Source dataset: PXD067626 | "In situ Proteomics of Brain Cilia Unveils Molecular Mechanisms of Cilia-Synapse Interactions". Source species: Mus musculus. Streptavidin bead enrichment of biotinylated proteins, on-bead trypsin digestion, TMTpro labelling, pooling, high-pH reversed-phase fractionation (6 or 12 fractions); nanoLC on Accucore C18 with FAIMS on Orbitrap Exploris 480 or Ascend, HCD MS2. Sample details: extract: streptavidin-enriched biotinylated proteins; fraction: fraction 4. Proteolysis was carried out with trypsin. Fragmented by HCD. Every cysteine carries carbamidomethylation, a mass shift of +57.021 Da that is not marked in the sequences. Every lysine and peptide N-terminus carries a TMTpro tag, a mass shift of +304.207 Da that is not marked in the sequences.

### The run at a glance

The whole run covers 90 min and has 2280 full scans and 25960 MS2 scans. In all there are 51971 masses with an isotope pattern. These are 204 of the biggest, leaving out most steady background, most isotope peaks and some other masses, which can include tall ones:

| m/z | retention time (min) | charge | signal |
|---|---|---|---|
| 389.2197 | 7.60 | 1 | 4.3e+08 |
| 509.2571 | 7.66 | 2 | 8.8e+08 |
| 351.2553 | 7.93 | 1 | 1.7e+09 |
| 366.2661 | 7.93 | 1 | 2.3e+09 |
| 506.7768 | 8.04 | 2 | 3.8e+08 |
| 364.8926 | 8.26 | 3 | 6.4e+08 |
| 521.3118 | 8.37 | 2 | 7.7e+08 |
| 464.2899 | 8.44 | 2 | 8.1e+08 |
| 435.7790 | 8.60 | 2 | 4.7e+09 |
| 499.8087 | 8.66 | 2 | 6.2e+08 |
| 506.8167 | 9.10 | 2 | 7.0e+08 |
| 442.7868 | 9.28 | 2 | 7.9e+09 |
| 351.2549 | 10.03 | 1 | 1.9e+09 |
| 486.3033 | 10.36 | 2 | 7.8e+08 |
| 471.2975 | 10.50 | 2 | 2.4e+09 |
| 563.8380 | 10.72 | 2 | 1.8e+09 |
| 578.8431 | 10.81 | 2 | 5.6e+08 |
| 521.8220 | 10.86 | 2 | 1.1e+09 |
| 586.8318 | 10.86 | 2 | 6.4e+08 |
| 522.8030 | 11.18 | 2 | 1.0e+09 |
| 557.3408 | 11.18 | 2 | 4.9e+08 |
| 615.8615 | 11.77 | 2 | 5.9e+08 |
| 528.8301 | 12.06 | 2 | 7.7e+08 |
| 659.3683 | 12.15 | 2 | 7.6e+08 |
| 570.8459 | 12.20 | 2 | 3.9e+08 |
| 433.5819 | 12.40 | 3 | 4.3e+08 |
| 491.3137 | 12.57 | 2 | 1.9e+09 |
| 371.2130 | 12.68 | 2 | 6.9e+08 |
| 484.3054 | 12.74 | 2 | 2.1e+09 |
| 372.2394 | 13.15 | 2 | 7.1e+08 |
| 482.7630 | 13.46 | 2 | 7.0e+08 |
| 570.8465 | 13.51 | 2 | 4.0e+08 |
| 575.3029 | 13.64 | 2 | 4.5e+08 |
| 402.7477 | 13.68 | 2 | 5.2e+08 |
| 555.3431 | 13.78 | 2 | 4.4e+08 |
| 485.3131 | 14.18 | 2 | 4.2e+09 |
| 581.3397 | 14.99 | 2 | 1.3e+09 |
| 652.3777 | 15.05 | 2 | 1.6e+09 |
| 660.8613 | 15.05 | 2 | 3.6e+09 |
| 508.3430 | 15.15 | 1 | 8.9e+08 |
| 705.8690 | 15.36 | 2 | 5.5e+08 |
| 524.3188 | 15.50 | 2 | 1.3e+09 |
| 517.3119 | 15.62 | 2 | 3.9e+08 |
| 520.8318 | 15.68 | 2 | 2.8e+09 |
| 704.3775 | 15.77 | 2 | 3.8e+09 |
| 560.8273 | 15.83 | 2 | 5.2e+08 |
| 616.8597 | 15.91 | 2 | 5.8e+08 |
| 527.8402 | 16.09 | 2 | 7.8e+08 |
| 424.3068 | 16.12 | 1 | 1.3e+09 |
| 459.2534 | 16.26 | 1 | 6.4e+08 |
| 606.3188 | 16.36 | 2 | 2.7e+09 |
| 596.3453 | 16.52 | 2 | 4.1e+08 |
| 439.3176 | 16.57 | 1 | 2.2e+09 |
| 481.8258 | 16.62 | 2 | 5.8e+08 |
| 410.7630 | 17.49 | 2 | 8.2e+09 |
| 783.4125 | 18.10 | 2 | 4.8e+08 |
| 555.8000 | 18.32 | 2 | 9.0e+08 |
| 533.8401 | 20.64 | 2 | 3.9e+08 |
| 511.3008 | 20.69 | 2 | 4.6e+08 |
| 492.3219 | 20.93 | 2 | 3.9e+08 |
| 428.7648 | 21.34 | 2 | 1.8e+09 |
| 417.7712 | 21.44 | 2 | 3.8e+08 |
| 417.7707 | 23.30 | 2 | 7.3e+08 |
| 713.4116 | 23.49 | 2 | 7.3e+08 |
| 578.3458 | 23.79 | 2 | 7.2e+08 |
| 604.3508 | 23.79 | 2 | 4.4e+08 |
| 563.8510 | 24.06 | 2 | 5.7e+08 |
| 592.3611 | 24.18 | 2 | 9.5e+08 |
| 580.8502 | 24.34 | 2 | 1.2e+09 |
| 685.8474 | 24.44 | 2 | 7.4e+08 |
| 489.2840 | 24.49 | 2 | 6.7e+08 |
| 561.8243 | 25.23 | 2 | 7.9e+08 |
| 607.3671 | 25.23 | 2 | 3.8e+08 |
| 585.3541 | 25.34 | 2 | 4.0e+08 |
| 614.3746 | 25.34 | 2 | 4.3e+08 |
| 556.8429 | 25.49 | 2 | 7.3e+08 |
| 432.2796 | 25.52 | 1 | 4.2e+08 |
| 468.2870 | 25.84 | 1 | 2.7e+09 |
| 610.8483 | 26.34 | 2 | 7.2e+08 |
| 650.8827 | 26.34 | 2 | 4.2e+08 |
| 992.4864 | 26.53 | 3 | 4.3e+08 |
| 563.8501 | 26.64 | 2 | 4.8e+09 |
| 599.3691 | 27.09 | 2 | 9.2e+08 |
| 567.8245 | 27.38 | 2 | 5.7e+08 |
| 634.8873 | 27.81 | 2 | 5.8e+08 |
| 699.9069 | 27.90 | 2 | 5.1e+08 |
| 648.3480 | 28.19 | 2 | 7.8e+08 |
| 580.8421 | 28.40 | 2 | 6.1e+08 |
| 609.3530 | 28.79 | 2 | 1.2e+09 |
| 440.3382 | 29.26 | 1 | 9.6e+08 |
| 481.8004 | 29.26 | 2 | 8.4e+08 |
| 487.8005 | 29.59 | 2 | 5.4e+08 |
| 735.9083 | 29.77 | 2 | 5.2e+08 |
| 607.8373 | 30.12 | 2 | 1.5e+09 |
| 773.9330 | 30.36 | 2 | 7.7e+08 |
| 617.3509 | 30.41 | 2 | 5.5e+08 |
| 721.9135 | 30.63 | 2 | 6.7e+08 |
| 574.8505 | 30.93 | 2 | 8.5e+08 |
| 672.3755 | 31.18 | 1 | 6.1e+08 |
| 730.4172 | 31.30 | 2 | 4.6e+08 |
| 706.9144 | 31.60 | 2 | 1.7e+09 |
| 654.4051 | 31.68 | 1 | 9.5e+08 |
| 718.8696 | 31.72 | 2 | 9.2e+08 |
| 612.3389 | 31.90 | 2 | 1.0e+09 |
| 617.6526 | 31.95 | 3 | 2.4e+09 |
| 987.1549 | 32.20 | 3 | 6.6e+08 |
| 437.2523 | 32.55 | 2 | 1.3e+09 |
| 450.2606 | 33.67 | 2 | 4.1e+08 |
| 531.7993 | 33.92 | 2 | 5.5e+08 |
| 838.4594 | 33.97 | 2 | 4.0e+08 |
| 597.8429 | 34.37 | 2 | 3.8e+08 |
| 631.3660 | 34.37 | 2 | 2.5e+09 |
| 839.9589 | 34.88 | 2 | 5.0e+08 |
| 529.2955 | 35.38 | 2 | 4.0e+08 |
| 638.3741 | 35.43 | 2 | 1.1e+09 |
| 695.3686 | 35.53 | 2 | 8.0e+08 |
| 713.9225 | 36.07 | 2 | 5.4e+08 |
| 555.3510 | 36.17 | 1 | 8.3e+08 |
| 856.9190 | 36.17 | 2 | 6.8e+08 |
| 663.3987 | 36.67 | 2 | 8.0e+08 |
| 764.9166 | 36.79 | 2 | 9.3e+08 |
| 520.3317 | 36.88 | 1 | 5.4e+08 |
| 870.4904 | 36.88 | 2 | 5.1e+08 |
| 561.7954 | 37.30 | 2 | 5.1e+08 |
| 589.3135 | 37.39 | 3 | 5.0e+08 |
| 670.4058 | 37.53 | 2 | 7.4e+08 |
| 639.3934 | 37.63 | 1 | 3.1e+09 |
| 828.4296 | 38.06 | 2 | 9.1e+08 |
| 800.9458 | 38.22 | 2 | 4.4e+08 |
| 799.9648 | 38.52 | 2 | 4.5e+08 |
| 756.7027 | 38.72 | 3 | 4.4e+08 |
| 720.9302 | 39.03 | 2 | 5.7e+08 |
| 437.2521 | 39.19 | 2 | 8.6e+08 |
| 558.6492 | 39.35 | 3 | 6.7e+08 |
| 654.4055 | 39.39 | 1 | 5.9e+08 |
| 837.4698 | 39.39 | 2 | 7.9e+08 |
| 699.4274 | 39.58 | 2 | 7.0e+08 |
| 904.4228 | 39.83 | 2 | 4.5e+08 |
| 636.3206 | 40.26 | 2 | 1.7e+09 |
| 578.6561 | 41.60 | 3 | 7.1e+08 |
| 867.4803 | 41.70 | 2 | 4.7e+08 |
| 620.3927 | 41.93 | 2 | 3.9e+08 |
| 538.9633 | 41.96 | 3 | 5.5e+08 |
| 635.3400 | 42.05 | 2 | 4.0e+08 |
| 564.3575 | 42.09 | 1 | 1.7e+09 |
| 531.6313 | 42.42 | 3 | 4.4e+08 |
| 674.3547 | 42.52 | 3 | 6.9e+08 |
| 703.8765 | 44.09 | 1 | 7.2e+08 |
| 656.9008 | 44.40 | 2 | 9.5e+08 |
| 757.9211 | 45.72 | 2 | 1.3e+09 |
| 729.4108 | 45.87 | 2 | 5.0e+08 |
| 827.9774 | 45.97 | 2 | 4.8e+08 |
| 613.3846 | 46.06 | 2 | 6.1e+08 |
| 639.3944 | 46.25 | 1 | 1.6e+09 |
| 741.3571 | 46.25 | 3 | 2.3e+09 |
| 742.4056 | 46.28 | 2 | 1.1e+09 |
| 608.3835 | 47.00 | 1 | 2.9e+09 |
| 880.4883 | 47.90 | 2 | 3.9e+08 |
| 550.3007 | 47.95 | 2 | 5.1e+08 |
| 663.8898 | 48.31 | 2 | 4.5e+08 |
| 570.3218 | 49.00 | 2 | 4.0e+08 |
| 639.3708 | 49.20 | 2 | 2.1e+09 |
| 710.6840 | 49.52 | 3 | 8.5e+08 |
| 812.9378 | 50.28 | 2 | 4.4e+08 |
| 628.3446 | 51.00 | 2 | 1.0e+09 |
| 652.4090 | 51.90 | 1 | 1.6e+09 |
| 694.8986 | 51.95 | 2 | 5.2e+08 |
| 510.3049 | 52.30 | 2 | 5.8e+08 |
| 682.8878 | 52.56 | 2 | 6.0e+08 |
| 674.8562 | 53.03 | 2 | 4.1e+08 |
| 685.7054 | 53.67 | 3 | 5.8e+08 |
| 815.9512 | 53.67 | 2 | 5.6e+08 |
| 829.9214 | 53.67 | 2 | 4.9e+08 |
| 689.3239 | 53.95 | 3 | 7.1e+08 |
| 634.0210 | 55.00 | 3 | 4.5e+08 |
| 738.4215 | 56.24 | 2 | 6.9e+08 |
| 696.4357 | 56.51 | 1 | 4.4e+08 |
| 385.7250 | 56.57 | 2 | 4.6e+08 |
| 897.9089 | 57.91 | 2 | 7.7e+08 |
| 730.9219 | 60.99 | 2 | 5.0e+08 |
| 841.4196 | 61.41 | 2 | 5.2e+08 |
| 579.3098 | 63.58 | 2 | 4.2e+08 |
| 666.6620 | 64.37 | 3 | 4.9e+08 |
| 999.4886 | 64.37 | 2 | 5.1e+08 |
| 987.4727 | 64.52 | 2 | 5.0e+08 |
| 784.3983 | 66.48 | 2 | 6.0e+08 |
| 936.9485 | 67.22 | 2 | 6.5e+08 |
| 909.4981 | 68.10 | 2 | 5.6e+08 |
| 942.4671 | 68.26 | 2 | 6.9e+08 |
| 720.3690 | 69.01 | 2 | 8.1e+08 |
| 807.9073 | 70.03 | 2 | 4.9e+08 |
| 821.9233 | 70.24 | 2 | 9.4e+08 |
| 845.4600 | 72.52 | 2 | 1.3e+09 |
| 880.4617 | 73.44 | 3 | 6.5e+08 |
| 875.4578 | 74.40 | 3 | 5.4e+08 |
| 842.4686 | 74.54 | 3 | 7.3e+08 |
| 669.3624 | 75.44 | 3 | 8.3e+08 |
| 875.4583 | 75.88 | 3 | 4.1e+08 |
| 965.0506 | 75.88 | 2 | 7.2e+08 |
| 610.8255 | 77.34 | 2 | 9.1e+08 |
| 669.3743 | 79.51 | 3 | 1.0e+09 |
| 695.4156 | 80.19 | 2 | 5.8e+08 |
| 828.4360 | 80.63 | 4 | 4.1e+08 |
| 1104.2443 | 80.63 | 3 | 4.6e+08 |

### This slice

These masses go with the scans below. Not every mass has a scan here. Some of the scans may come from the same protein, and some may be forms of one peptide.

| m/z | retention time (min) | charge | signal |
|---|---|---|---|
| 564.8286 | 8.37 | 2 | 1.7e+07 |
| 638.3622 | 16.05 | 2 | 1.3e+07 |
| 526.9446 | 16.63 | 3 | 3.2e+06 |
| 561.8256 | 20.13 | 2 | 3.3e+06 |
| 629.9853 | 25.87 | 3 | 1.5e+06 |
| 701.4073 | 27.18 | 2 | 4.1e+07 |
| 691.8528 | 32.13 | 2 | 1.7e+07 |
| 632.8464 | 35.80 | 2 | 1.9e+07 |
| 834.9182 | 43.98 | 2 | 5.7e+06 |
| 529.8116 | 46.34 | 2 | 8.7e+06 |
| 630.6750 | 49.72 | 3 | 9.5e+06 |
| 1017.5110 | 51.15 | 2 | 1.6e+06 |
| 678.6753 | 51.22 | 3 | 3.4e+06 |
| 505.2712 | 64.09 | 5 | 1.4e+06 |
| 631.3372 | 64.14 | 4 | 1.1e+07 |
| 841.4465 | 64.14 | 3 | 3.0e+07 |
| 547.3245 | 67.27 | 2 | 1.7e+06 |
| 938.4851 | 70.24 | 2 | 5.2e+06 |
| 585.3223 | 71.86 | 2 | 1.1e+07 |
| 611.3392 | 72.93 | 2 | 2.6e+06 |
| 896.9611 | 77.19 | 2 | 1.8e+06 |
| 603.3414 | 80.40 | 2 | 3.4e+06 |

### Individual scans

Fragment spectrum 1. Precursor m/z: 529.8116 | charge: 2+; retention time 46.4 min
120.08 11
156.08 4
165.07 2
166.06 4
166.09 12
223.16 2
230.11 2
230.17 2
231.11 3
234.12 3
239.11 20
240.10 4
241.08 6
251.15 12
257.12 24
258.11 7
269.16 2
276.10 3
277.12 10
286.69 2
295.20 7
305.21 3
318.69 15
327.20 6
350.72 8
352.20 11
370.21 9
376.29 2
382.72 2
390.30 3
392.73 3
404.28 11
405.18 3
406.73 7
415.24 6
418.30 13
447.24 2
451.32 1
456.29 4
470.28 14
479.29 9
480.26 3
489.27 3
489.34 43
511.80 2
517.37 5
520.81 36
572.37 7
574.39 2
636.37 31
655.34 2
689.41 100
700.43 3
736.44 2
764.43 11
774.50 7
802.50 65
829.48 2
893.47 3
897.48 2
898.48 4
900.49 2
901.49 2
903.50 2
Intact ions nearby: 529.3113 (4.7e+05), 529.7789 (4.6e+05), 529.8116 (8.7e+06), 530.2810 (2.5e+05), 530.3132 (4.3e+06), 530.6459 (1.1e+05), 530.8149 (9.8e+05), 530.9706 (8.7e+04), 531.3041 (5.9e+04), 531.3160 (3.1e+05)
Rank 1: VLGDIHT
Conf.: almost certain, 98%
Alternative assignments: none
Fragment annotation:
689.41,b4
802.50,b5
520.81,parent-18^2
257.12,y2
239.11,y2-18
470.28,b6^2
251.15,IH internal
404.28,b1
352.20,y3-18
370.21,y3
774.50,a5
517.37,b2
305.21,tag ion
376.29,a1
655.34,y6
574.39,b3
223.16,IH-28 internal

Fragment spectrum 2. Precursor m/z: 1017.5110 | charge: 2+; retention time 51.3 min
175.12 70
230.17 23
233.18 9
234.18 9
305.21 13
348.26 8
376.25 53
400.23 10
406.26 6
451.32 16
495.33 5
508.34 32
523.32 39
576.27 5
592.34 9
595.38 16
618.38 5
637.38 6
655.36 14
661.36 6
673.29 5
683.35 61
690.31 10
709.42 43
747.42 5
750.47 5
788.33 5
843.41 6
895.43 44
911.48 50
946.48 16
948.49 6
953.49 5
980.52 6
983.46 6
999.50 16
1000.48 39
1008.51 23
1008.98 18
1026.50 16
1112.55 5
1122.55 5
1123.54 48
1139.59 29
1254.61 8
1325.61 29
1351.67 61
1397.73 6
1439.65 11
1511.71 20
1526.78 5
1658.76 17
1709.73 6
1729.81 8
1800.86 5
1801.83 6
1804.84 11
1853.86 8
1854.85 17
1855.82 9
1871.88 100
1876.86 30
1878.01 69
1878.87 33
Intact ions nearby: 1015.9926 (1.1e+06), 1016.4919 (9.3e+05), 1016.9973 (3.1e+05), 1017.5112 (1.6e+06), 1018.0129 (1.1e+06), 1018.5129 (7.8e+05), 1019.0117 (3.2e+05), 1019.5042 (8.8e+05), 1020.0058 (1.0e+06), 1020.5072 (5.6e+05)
Rank 1: AFCPDLDSDNSGK
Conf.: almost certain, 99%
Alternative assignments: none
Fragment annotation:
683.35,b3
1351.67,y10
376.25,b1
911.48,y6
1123.54,b7
895.43,b5
709.42,y4
523.32,b2
508.34,y2
1139.59,y8
1325.61,b9
1511.71,y11
1658.76,y12
451.32,y1
595.38,y3
1026.50,y7
655.36,a3
305.21,tag ion
1439.65,b10
348.26,a1
1254.61,y9
495.33,a2

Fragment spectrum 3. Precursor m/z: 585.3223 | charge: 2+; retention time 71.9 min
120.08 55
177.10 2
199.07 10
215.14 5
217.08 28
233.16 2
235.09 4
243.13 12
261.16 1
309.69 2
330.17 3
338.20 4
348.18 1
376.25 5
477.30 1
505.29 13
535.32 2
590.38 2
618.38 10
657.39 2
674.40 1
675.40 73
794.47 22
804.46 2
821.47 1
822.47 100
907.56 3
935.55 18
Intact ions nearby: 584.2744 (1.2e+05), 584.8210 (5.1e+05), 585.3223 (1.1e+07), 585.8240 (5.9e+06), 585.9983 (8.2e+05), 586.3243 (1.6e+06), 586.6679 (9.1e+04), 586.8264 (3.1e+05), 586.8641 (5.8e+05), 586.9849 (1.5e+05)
Rank 1: AELGFLES
Conf.: almost certain, 99%
Alternative assignments: none
Fragment annotation:
822.47,b5
675.40,b4
120.08,immonium F
217.08,y2-18
794.47,a5
935.55,b6
505.29,b2
243.13,EL internal
618.38,b3
215.14,EL-28 internal
376.25,b1
235.09,y2
330.17,y3-18
907.56,a6
233.16,FL-28 internal
657.39,b4-18
804.46,b5-18
590.38,a3
261.16,FL internal
477.30,a2
348.18,y3

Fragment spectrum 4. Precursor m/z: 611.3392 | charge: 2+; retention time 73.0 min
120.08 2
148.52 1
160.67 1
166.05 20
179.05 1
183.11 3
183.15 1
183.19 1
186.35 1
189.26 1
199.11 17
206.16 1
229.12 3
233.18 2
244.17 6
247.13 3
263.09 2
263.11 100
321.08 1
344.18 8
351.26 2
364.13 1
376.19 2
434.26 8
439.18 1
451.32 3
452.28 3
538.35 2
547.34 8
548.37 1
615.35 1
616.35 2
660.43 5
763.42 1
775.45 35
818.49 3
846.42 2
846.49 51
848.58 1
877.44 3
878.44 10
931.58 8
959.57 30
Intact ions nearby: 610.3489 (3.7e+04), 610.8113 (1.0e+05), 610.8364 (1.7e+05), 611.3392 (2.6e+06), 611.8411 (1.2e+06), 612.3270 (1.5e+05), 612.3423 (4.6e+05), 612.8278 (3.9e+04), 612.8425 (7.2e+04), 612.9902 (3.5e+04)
Rank 1: ELLDALPM[Oxidation]
Conf.: almost certain, 99%
Alternative assignments: none
Fragment annotation:
263.11,y2
846.49,b5
775.45,b4
959.57,b6
166.05,y1
199.11,y2-64
931.58,a6
547.34,b2
434.26,b1
660.43,b3
229.12,LD internal
818.49,a5
376.19,y3

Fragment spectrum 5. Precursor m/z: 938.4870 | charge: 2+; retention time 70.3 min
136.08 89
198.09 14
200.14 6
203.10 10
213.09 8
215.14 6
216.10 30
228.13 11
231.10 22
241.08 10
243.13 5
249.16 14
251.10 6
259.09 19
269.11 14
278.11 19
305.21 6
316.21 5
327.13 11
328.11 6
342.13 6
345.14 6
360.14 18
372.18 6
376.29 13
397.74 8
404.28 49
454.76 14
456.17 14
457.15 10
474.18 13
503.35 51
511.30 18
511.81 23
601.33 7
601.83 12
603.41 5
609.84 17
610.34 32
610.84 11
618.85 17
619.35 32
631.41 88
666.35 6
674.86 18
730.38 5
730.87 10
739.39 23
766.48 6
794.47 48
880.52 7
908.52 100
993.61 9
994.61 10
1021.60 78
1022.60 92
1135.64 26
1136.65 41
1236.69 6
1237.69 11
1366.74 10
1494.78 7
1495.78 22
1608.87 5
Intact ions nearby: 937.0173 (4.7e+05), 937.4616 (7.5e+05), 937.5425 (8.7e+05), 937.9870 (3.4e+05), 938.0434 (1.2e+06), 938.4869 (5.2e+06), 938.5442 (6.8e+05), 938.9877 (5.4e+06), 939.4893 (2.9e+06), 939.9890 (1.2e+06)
Rank 1: VVQYNINTEELYS
Conf.: almost certain, 99%
Alternative assignments: none
Fragment annotation:
908.52,b5
1022.60,b6 isotope
136.08,immonium Y
631.41,b3
1021.60,b6
503.35,b2
404.28,b1
794.47,b4
216.10,NT internal
1135.64,b7
231.10,TE internal
278.11,YN internal
259.09,EE internal
360.14,TEE internal
198.09,NT-18 internal
269.11,y2
376.29,a1
474.18,NTEE internal
327.13,NTE-18 internal
228.13,VQ internal
241.08,EE-18 internal
994.61,a6 isotope
203.10,TE-28 internal
993.61,a6
213.09,TE-18 internal
880.52,a5
1494.78,b10
766.48,a4
251.10,y2-18
345.14,NTE internal
342.13,TEE-18 internal
1236.69,b8
305.21,tag ion
200.14,VQ-28 internal
372.18,EEL internal
215.14,EL-28 internal
243.13,EL internal
603.41,a3

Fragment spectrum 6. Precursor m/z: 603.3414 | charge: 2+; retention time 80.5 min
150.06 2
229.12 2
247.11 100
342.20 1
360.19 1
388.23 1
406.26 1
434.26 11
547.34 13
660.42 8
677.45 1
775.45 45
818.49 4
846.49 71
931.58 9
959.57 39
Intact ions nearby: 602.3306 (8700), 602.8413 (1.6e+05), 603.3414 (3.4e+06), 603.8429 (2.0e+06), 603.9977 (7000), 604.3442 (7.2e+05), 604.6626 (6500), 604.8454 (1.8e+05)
Against scan 4, this peptide measures about 16.00 Da lighter. Recurring here: scan 4's b1, b2, b3, b4, b5 and b6. Moved by the same mass: that scan's y1 to 150.06, y2 to 247.11, y3 to 360.19.
Rank 1: ELLDALPM
Conf.: almost certain, 99%
Alternative assignments: none
Fragment annotation:
247.11,y2
846.49,b5
775.45,b4
959.57,b6
547.34,b2
434.26,b1
931.58,a6
660.42,b3
818.49,a5
229.12,LD internal
150.06,y1
342.20,LLD internal
360.19,y3
406.26,a1

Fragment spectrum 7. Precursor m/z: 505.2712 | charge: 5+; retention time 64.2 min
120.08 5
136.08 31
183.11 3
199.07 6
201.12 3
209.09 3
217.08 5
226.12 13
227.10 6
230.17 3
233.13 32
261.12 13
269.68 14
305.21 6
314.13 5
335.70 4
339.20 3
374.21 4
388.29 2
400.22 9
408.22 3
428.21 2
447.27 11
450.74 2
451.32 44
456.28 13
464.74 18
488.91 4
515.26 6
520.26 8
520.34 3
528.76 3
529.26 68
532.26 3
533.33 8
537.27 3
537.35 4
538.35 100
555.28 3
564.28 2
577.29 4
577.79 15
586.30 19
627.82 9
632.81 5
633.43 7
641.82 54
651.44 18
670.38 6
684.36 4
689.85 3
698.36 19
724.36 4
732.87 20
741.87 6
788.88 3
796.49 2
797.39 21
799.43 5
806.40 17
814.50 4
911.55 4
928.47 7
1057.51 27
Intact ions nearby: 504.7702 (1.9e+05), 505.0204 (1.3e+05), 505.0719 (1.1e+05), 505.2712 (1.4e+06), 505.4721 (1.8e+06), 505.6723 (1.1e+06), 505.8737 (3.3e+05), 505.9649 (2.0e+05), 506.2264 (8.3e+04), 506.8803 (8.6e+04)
Rank 1: LDHEEEPQLSEPYLSK
Conf.: almost certain, 99%
Alternative assignments: none
Fragment annotation:
538.35,y2
529.26,b6^2
641.82,b8^2
451.32,y1
233.13,PY-28 internal
136.08,immonium Y
1057.51,b6
797.39,b11-18^2
732.87,b10-18^2
698.36,b9^2
651.44,y3
464.74,b5^2
806.40,b11^2
577.79,b7^2
269.68,y2^2
456.28,y5^2
261.12,PY internal
226.12,PQ internal
447.27,y5-18^2
400.22,b4^2
533.33,b2
520.26,b6-18^2
633.43,y3-18
928.47,b5
199.07,SE-18 internal
227.10,EP internal
741.87,b10^2
305.21,tag ion
670.38,b3
314.13,SEP internal
799.43,b4
632.81,b8-18^2
217.08,SE internal
335.70,b3^2
911.55,y5
814.50,y4
374.21,PYL internal
689.85,b9-17^2
339.20,PQL internal
209.09,EP-18 internal
201.12,LS internal
183.11,LS-18 internal
520.34,y2-18
555.28,PQLSE internal
796.49,y4-18

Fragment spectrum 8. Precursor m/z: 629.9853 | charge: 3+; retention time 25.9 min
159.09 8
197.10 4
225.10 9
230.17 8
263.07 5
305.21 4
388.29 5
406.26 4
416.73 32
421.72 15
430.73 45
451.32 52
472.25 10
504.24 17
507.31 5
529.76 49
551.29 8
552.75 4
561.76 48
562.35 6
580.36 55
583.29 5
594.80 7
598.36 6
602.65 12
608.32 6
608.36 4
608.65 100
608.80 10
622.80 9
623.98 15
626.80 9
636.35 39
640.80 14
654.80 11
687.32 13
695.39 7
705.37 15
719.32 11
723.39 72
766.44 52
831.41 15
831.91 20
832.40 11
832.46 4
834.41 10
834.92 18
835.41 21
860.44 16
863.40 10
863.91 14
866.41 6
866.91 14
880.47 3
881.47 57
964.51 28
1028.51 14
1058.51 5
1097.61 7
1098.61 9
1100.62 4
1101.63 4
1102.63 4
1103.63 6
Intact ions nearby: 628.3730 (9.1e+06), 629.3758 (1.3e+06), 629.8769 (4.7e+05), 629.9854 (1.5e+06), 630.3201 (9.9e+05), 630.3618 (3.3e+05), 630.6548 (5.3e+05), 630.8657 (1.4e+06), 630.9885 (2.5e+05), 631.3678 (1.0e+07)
Rank 1: TTESHM[Oxidation]DWEK
Conf.: almost certain, 99%
Alternative assignments: none
Fragment annotation:
608.65,parent-64^3
723.39,b4
881.47,y4
580.36,y2
451.32,y1
766.44,y3
561.76,b7^2
430.73,b5^2
636.35,b3
964.51,y5-64
504.24,b6^2
860.44,b5
421.72,b5-18^2
623.98,parent-18^3
705.37,b4-18
1028.51,y5
654.80,b8^2
719.32,b9^2
225.10,SH internal
626.80,y7^2
159.09,immonium W
551.29,y6-64^2
594.80,y7-64^2
695.39,a4
562.35,y2-18
583.29,y6^2
263.07,M[Oxidation]D internal
507.31,b2
1058.51,b7-64
608.36,a3
552.75,b7-18^2
406.26,b1
305.21,tag ion
197.10,SH-28 internal

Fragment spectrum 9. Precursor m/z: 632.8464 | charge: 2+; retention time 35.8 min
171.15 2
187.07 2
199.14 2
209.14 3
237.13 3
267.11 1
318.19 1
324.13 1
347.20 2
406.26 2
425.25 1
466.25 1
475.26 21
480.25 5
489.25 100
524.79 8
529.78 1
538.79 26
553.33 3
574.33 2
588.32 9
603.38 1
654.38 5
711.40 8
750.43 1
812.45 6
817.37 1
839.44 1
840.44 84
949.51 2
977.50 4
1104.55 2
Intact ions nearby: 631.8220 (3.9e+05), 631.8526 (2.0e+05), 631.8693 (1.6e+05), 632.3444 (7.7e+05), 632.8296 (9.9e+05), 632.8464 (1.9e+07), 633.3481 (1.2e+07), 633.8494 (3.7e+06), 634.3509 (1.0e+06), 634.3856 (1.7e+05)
Rank 1: TFTGEHVVA
Conf.: almost certain, 99%
Alternative assignments: none
Fragment annotation:
489.25,b6^2
840.44,b5
538.79,b7^2
588.32,b8^2
711.40,b4
812.45,a5
480.25,b6-18^2
654.38,b3
977.50,b6
237.13,HV internal
209.14,HV-28 internal
553.33,b2
406.26,b1
171.15,VV-28 internal
187.07,GE internal
199.14,VV internal
949.51,a6
425.25,y4
267.11,EH internal
324.13,GEH internal
529.78,b7-18^2

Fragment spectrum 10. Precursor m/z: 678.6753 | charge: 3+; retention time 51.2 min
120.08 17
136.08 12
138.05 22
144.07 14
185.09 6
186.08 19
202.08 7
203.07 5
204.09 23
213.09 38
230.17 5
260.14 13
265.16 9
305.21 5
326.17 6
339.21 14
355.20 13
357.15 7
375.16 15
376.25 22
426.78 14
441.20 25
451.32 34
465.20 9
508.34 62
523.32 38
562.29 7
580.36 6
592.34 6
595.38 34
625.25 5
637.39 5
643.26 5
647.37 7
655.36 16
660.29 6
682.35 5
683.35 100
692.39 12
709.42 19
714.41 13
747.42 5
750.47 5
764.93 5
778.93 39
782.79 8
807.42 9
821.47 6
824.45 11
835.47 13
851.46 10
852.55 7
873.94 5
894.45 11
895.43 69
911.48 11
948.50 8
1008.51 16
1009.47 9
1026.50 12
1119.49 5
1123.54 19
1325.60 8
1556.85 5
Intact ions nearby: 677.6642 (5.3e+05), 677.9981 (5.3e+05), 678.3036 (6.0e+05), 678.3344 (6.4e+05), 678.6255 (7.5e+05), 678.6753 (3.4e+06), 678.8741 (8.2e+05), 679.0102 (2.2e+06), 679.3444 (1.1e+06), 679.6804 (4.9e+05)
Same neutral mass as scan 2, at another charge and at about the same time. Shared peaks include scan 2's b7, b9, y1, y2, y3, y4, y6 and y7.
Rank 1: AFCPDLDSDNSGK
Conf.: almost certain, 99%
Alternative assignments: none
Fragment annotation:
683.35,b3
895.43,b5
508.34,y2
523.32,b2
213.09,PD internal
595.38,y3
451.32,y1
441.20,PDLD internal
376.25,b1
709.42,y4
1123.54,b7
120.08,immonium F
1008.51,b6
655.36,a3
692.39,y4-17
1026.50,y7
894.45,y6-17
824.45,y5
911.48,y6
1009.47,y7-17
807.42,y5-17
1325.60,b9
202.08,NS internal
185.09,PD-28 internal
326.17,PDL internal
203.07,DS internal
643.26,PDLDSD internal
305.21,tag ion

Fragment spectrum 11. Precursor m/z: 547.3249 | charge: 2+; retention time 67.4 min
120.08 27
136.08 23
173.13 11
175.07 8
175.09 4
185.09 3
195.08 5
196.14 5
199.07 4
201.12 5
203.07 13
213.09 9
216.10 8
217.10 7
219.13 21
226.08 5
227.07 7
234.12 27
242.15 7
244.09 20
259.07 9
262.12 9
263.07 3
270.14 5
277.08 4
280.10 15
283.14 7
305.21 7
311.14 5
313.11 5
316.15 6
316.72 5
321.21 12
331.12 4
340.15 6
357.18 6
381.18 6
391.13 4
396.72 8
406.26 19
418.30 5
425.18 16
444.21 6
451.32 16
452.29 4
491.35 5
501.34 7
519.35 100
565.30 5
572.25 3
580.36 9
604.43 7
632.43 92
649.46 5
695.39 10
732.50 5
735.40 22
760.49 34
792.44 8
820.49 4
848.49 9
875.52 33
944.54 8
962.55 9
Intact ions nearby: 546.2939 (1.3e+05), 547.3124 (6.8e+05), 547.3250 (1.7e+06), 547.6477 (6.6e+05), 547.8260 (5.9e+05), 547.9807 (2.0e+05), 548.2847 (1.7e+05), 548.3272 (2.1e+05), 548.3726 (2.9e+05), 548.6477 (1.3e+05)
Rank 1: LTLQDSL
Conf.: almost certain, 99%
Alternative assignments: none
Fragment annotation:
519.35,b2
632.43,b3
760.49,b4
875.52,b5
219.13,y2
244.09,QD internal
203.07,DS internal
962.55,b6
216.10,QD-28 internal
175.07,DS-28 internal
944.54,b6-18
604.43,a3
305.21,tag ion
242.15,LQ internal
501.34,b2-18
444.21,y4-18
316.15,y3-18
357.18,LQD internal
418.30,b1
732.50,a4
313.11,QDS-18 internal
491.35,a2
201.12,y2-18
331.12,QDS internal

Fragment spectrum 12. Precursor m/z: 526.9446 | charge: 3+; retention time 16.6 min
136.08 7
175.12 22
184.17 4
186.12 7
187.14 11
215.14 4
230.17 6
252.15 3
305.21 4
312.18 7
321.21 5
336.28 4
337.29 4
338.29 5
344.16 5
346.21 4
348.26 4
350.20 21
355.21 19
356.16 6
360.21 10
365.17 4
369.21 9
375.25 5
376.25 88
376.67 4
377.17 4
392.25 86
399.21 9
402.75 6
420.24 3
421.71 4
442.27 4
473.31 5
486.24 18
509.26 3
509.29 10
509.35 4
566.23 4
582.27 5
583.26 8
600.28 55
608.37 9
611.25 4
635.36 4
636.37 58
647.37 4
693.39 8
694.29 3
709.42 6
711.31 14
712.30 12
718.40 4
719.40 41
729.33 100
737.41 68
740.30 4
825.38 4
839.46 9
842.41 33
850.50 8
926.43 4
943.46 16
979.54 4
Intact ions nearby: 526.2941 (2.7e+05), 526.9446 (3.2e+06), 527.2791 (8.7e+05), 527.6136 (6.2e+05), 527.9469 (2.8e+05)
Rank 1: APYTIENSSHR
Conf.: almost certain, 99%
Alternative assignments: none
Fragment annotation:
729.33,y6
376.25,b1
737.41,b4
636.37,b3
600.28,y5
719.40,b4-18
842.41,y7
175.12,y1
486.24,y4
943.46,y8
711.31,y6-18
712.30,y6-17
187.14,TI-28 internal
608.37,a3
399.21,y3
583.26,y5-17
850.50,b5
312.18,y2
136.08,immonium Y
709.42,a4
356.16,y6-18^2
473.31,b2
582.27,y5-18
421.71,y7^2
979.54,b6
365.17,y6^2
825.38,y7-17
348.26,a1
215.14,TI internal
305.21,tag ion
926.43,y8-17

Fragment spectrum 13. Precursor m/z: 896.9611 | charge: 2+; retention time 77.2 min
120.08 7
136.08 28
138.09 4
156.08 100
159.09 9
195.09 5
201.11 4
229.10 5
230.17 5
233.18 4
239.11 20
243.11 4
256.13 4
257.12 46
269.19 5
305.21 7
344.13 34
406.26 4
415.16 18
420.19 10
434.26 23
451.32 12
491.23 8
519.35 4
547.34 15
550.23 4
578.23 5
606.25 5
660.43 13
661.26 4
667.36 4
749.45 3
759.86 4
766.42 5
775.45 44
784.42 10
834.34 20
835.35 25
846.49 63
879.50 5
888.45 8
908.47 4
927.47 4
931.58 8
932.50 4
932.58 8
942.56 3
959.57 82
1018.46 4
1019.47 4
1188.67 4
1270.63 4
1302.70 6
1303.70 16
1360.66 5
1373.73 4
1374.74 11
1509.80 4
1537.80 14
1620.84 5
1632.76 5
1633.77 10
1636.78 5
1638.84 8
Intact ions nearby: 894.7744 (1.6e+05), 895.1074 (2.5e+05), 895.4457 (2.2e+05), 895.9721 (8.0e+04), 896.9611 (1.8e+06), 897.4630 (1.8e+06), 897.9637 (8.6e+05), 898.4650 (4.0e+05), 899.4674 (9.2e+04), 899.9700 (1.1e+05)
Relative to scan 6, this peptide measures about 587.24 Da heavier. Shared peaks include that scan's b1, b2, b3, b4, b5 and b6. Shifted by that mass: that scan's y2 to 834.34 (y7 here).
Rank 1: ELLDALPMDAYTH
Conf.: almost certain, 99%
Alternative assignments: none
Fragment annotation:
156.08,y1
959.57,b6
846.49,b5
257.12,y2
775.45,b4
344.13,PMD internal
136.08,immonium Y
434.26,b1
834.34,y7
239.11,y2-18
415.16,PMDA internal
547.34,b2
660.43,b3
420.19,y3
491.23,y4
888.45,parent-17^2
932.58,a6 isotope
931.58,a6
305.21,tag ion
1302.70,b9
606.25,y5
229.10,PM internal
578.23,PMDAY internal
406.26,a1
1019.47,y9 isotope
201.11,PM-28 internal
519.35,a2
1373.73,b10
1018.46,y9

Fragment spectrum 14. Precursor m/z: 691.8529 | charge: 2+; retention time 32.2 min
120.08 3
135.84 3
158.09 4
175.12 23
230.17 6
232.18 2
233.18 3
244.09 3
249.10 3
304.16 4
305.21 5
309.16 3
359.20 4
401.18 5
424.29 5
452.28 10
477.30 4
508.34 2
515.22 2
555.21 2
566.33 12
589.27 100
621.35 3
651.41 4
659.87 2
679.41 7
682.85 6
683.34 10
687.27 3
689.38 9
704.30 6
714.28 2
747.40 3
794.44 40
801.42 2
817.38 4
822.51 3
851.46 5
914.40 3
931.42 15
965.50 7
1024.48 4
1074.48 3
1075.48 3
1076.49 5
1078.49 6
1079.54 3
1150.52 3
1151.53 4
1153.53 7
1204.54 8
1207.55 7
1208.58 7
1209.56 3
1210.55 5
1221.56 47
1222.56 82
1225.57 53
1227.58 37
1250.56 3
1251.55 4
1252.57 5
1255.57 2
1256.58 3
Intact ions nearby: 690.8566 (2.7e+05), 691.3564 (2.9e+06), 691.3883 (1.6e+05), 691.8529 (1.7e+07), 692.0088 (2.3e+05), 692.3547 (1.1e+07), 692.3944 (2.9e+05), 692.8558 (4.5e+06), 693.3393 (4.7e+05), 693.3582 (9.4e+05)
Rank 1: FNIDGNNER
Conf.: almost certain, 99%
Alternative assignments: none
Fragment annotation:
589.27,y5
794.44,b4
175.12,y1
931.42,y8
566.33,b2
683.34,parent-17^2
452.28,b1
679.41,b3
965.50,b6
1208.58,b8
682.85,parent-18^2
704.30,y6
305.21,tag ion
424.29,a1
401.18,y3-17
851.46,b5
817.38,y7
304.16,y2
651.41,a3
158.09,y1-17
687.27,y6-17
1079.54,b7
914.40,y8-17
244.09,NE internal
120.08,immonium F
515.22,y4-17

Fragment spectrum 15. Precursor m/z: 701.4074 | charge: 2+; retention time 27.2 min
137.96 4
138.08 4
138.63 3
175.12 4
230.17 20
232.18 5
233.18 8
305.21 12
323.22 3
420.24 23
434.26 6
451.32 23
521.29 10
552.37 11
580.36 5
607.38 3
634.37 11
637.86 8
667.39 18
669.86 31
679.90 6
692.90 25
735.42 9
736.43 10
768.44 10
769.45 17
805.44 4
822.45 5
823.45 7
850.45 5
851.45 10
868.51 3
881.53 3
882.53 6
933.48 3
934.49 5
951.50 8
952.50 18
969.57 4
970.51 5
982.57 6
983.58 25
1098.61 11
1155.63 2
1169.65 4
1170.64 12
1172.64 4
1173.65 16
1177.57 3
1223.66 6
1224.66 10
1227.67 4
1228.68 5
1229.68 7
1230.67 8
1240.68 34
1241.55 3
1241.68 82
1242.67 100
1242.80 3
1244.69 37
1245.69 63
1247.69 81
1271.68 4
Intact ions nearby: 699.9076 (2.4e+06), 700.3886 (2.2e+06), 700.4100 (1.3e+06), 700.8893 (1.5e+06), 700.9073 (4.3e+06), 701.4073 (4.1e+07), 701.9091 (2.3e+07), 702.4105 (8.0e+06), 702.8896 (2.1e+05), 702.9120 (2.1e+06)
Rank 1: DTLTSEK
Conf.: almost certain, 99%
Alternative assignments: none
Fragment annotation:
420.24,b1
451.32,y1
667.39,y3
305.21,tag ion
634.37,b3
768.44,y4
521.29,b2
735.42,b4
951.50,b6
982.57,y6
580.36,y2
822.45,b5
933.48,b6-18
881.53,y5

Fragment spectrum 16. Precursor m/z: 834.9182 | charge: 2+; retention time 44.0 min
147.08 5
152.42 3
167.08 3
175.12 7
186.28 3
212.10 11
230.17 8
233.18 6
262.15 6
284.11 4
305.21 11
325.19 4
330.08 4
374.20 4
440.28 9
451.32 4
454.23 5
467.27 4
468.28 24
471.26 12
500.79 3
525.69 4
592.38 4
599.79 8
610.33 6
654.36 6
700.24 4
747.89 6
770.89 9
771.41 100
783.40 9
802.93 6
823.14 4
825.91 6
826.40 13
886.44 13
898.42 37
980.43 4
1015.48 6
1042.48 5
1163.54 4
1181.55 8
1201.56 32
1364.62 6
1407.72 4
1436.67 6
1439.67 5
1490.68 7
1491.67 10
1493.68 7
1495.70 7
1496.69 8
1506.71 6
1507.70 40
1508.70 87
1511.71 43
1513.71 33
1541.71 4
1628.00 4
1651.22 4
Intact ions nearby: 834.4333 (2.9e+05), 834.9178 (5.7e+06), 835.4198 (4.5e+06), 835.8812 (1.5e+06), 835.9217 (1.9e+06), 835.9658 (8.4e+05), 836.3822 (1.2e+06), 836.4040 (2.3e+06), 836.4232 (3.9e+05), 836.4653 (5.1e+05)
Rank 1: YWEDGSRPNLQ
Conf.: almost certain, 99%
Alternative assignments: none
Fragment annotation:
771.41,y7
898.42,b4
1201.56,y10
468.28,b1
886.44,y8
826.40,parent-17^2
471.26,y4
212.10,PN internal
305.21,tag ion
783.40,b3
440.28,a1
599.79,b7^2
1181.55,b7-17
654.36,b2
1015.48,y9
610.33,y5-17
825.91,parent-18^2
1042.48,b6
147.08,y1
454.23,y4-17
325.19,PNL internal
374.20,y3

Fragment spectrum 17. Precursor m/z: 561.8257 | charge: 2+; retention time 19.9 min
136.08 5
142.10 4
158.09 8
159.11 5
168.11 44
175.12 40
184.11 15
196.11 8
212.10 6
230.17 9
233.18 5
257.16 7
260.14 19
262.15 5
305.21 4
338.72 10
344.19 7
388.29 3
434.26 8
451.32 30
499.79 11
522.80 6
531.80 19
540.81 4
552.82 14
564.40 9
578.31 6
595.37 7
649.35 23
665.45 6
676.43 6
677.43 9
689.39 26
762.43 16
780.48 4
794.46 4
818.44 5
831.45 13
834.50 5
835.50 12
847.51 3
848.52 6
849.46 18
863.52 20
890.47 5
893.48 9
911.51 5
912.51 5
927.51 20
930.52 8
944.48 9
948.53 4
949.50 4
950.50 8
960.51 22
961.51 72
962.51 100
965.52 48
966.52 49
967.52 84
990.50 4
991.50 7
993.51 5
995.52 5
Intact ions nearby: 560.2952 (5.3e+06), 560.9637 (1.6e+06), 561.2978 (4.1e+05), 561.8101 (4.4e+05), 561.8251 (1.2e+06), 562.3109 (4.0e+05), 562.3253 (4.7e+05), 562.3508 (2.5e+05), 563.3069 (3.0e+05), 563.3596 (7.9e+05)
Rank 1: EGSALSVR
Conf.: almost certain, 99%
Alternative assignments: none
Fragment annotation:
175.12,y1
689.39,y7
649.35,b4
849.46,b6
762.43,b5
552.82,parent-18^2
831.45,b6-18
930.52,b7-18
158.09,y1-17
434.26,b1
257.16,y2-17
344.19,y3-17
578.31,b3
305.21,tag ion
948.53,b7

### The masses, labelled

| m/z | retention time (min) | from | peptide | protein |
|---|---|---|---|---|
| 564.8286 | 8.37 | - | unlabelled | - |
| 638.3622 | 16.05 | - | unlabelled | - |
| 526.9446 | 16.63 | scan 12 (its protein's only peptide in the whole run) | APYTIENSSHR | Bfar (rests on one peptide) |
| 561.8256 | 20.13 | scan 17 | EGSALSVR | Kcnj10 |
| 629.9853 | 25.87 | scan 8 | TTESHM[Oxidation]DWEK | Ubtf |
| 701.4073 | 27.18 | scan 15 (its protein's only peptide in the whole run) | DTLTSEK | Cacybp (rests on one peptide) |
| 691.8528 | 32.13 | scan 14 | FNIDGNNER | Actr10 |
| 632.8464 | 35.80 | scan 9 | TFTGEHVVA | Gdap1l1 |
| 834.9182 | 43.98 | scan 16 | YWEDGSRPNLQ | Gdap1l1 |
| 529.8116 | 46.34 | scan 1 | VLGDIHT | Gdap1l1 |
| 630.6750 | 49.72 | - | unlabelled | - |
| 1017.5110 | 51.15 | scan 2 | AFCPDLDSDNSGK | Slc39a6 |
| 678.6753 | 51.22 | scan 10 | AFCPDLDSDNSGK | Slc39a6 |
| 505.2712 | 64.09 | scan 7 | LDHEEEPQLSEPYLSK | Gdap1l1 |
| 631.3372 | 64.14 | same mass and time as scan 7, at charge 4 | LDHEEEPQLSEPYLSK | Gdap1l1 |
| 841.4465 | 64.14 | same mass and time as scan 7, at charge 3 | LDHEEEPQLSEPYLSK | Gdap1l1 |
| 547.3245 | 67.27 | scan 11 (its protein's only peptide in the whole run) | LTLQDSL | Urgcp (rests on one peptide) |
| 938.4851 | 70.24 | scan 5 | VVQYNINTEELYS | Actr10 |
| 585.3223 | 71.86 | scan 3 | AELGFLES | Rabggta |
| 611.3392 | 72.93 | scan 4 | ELLDALPM[Oxidation] | Gdap1l1 |
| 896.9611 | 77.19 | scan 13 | ELLDALPMDAYTH | Gdap1l1 |
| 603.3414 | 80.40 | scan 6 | ELLDALPM | Gdap1l1 |

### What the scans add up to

- Scans 1, 4, 6, 7, 9, 13 and 16: 6 peptides of Ganglioside-induced differentiation-associated protein 1-like 1 (Gdap1l1, Q8VE33). These scans cover residues 124-132, 150-162, 198-213, 292-302 and 317-323 of its 370 residues.
- Scans 5 and 14: 2 peptides of Actin-related protein 10 (Actr10, Q9QZB7). These scans cover residues 54-66 and 231-239 of its 417 residues.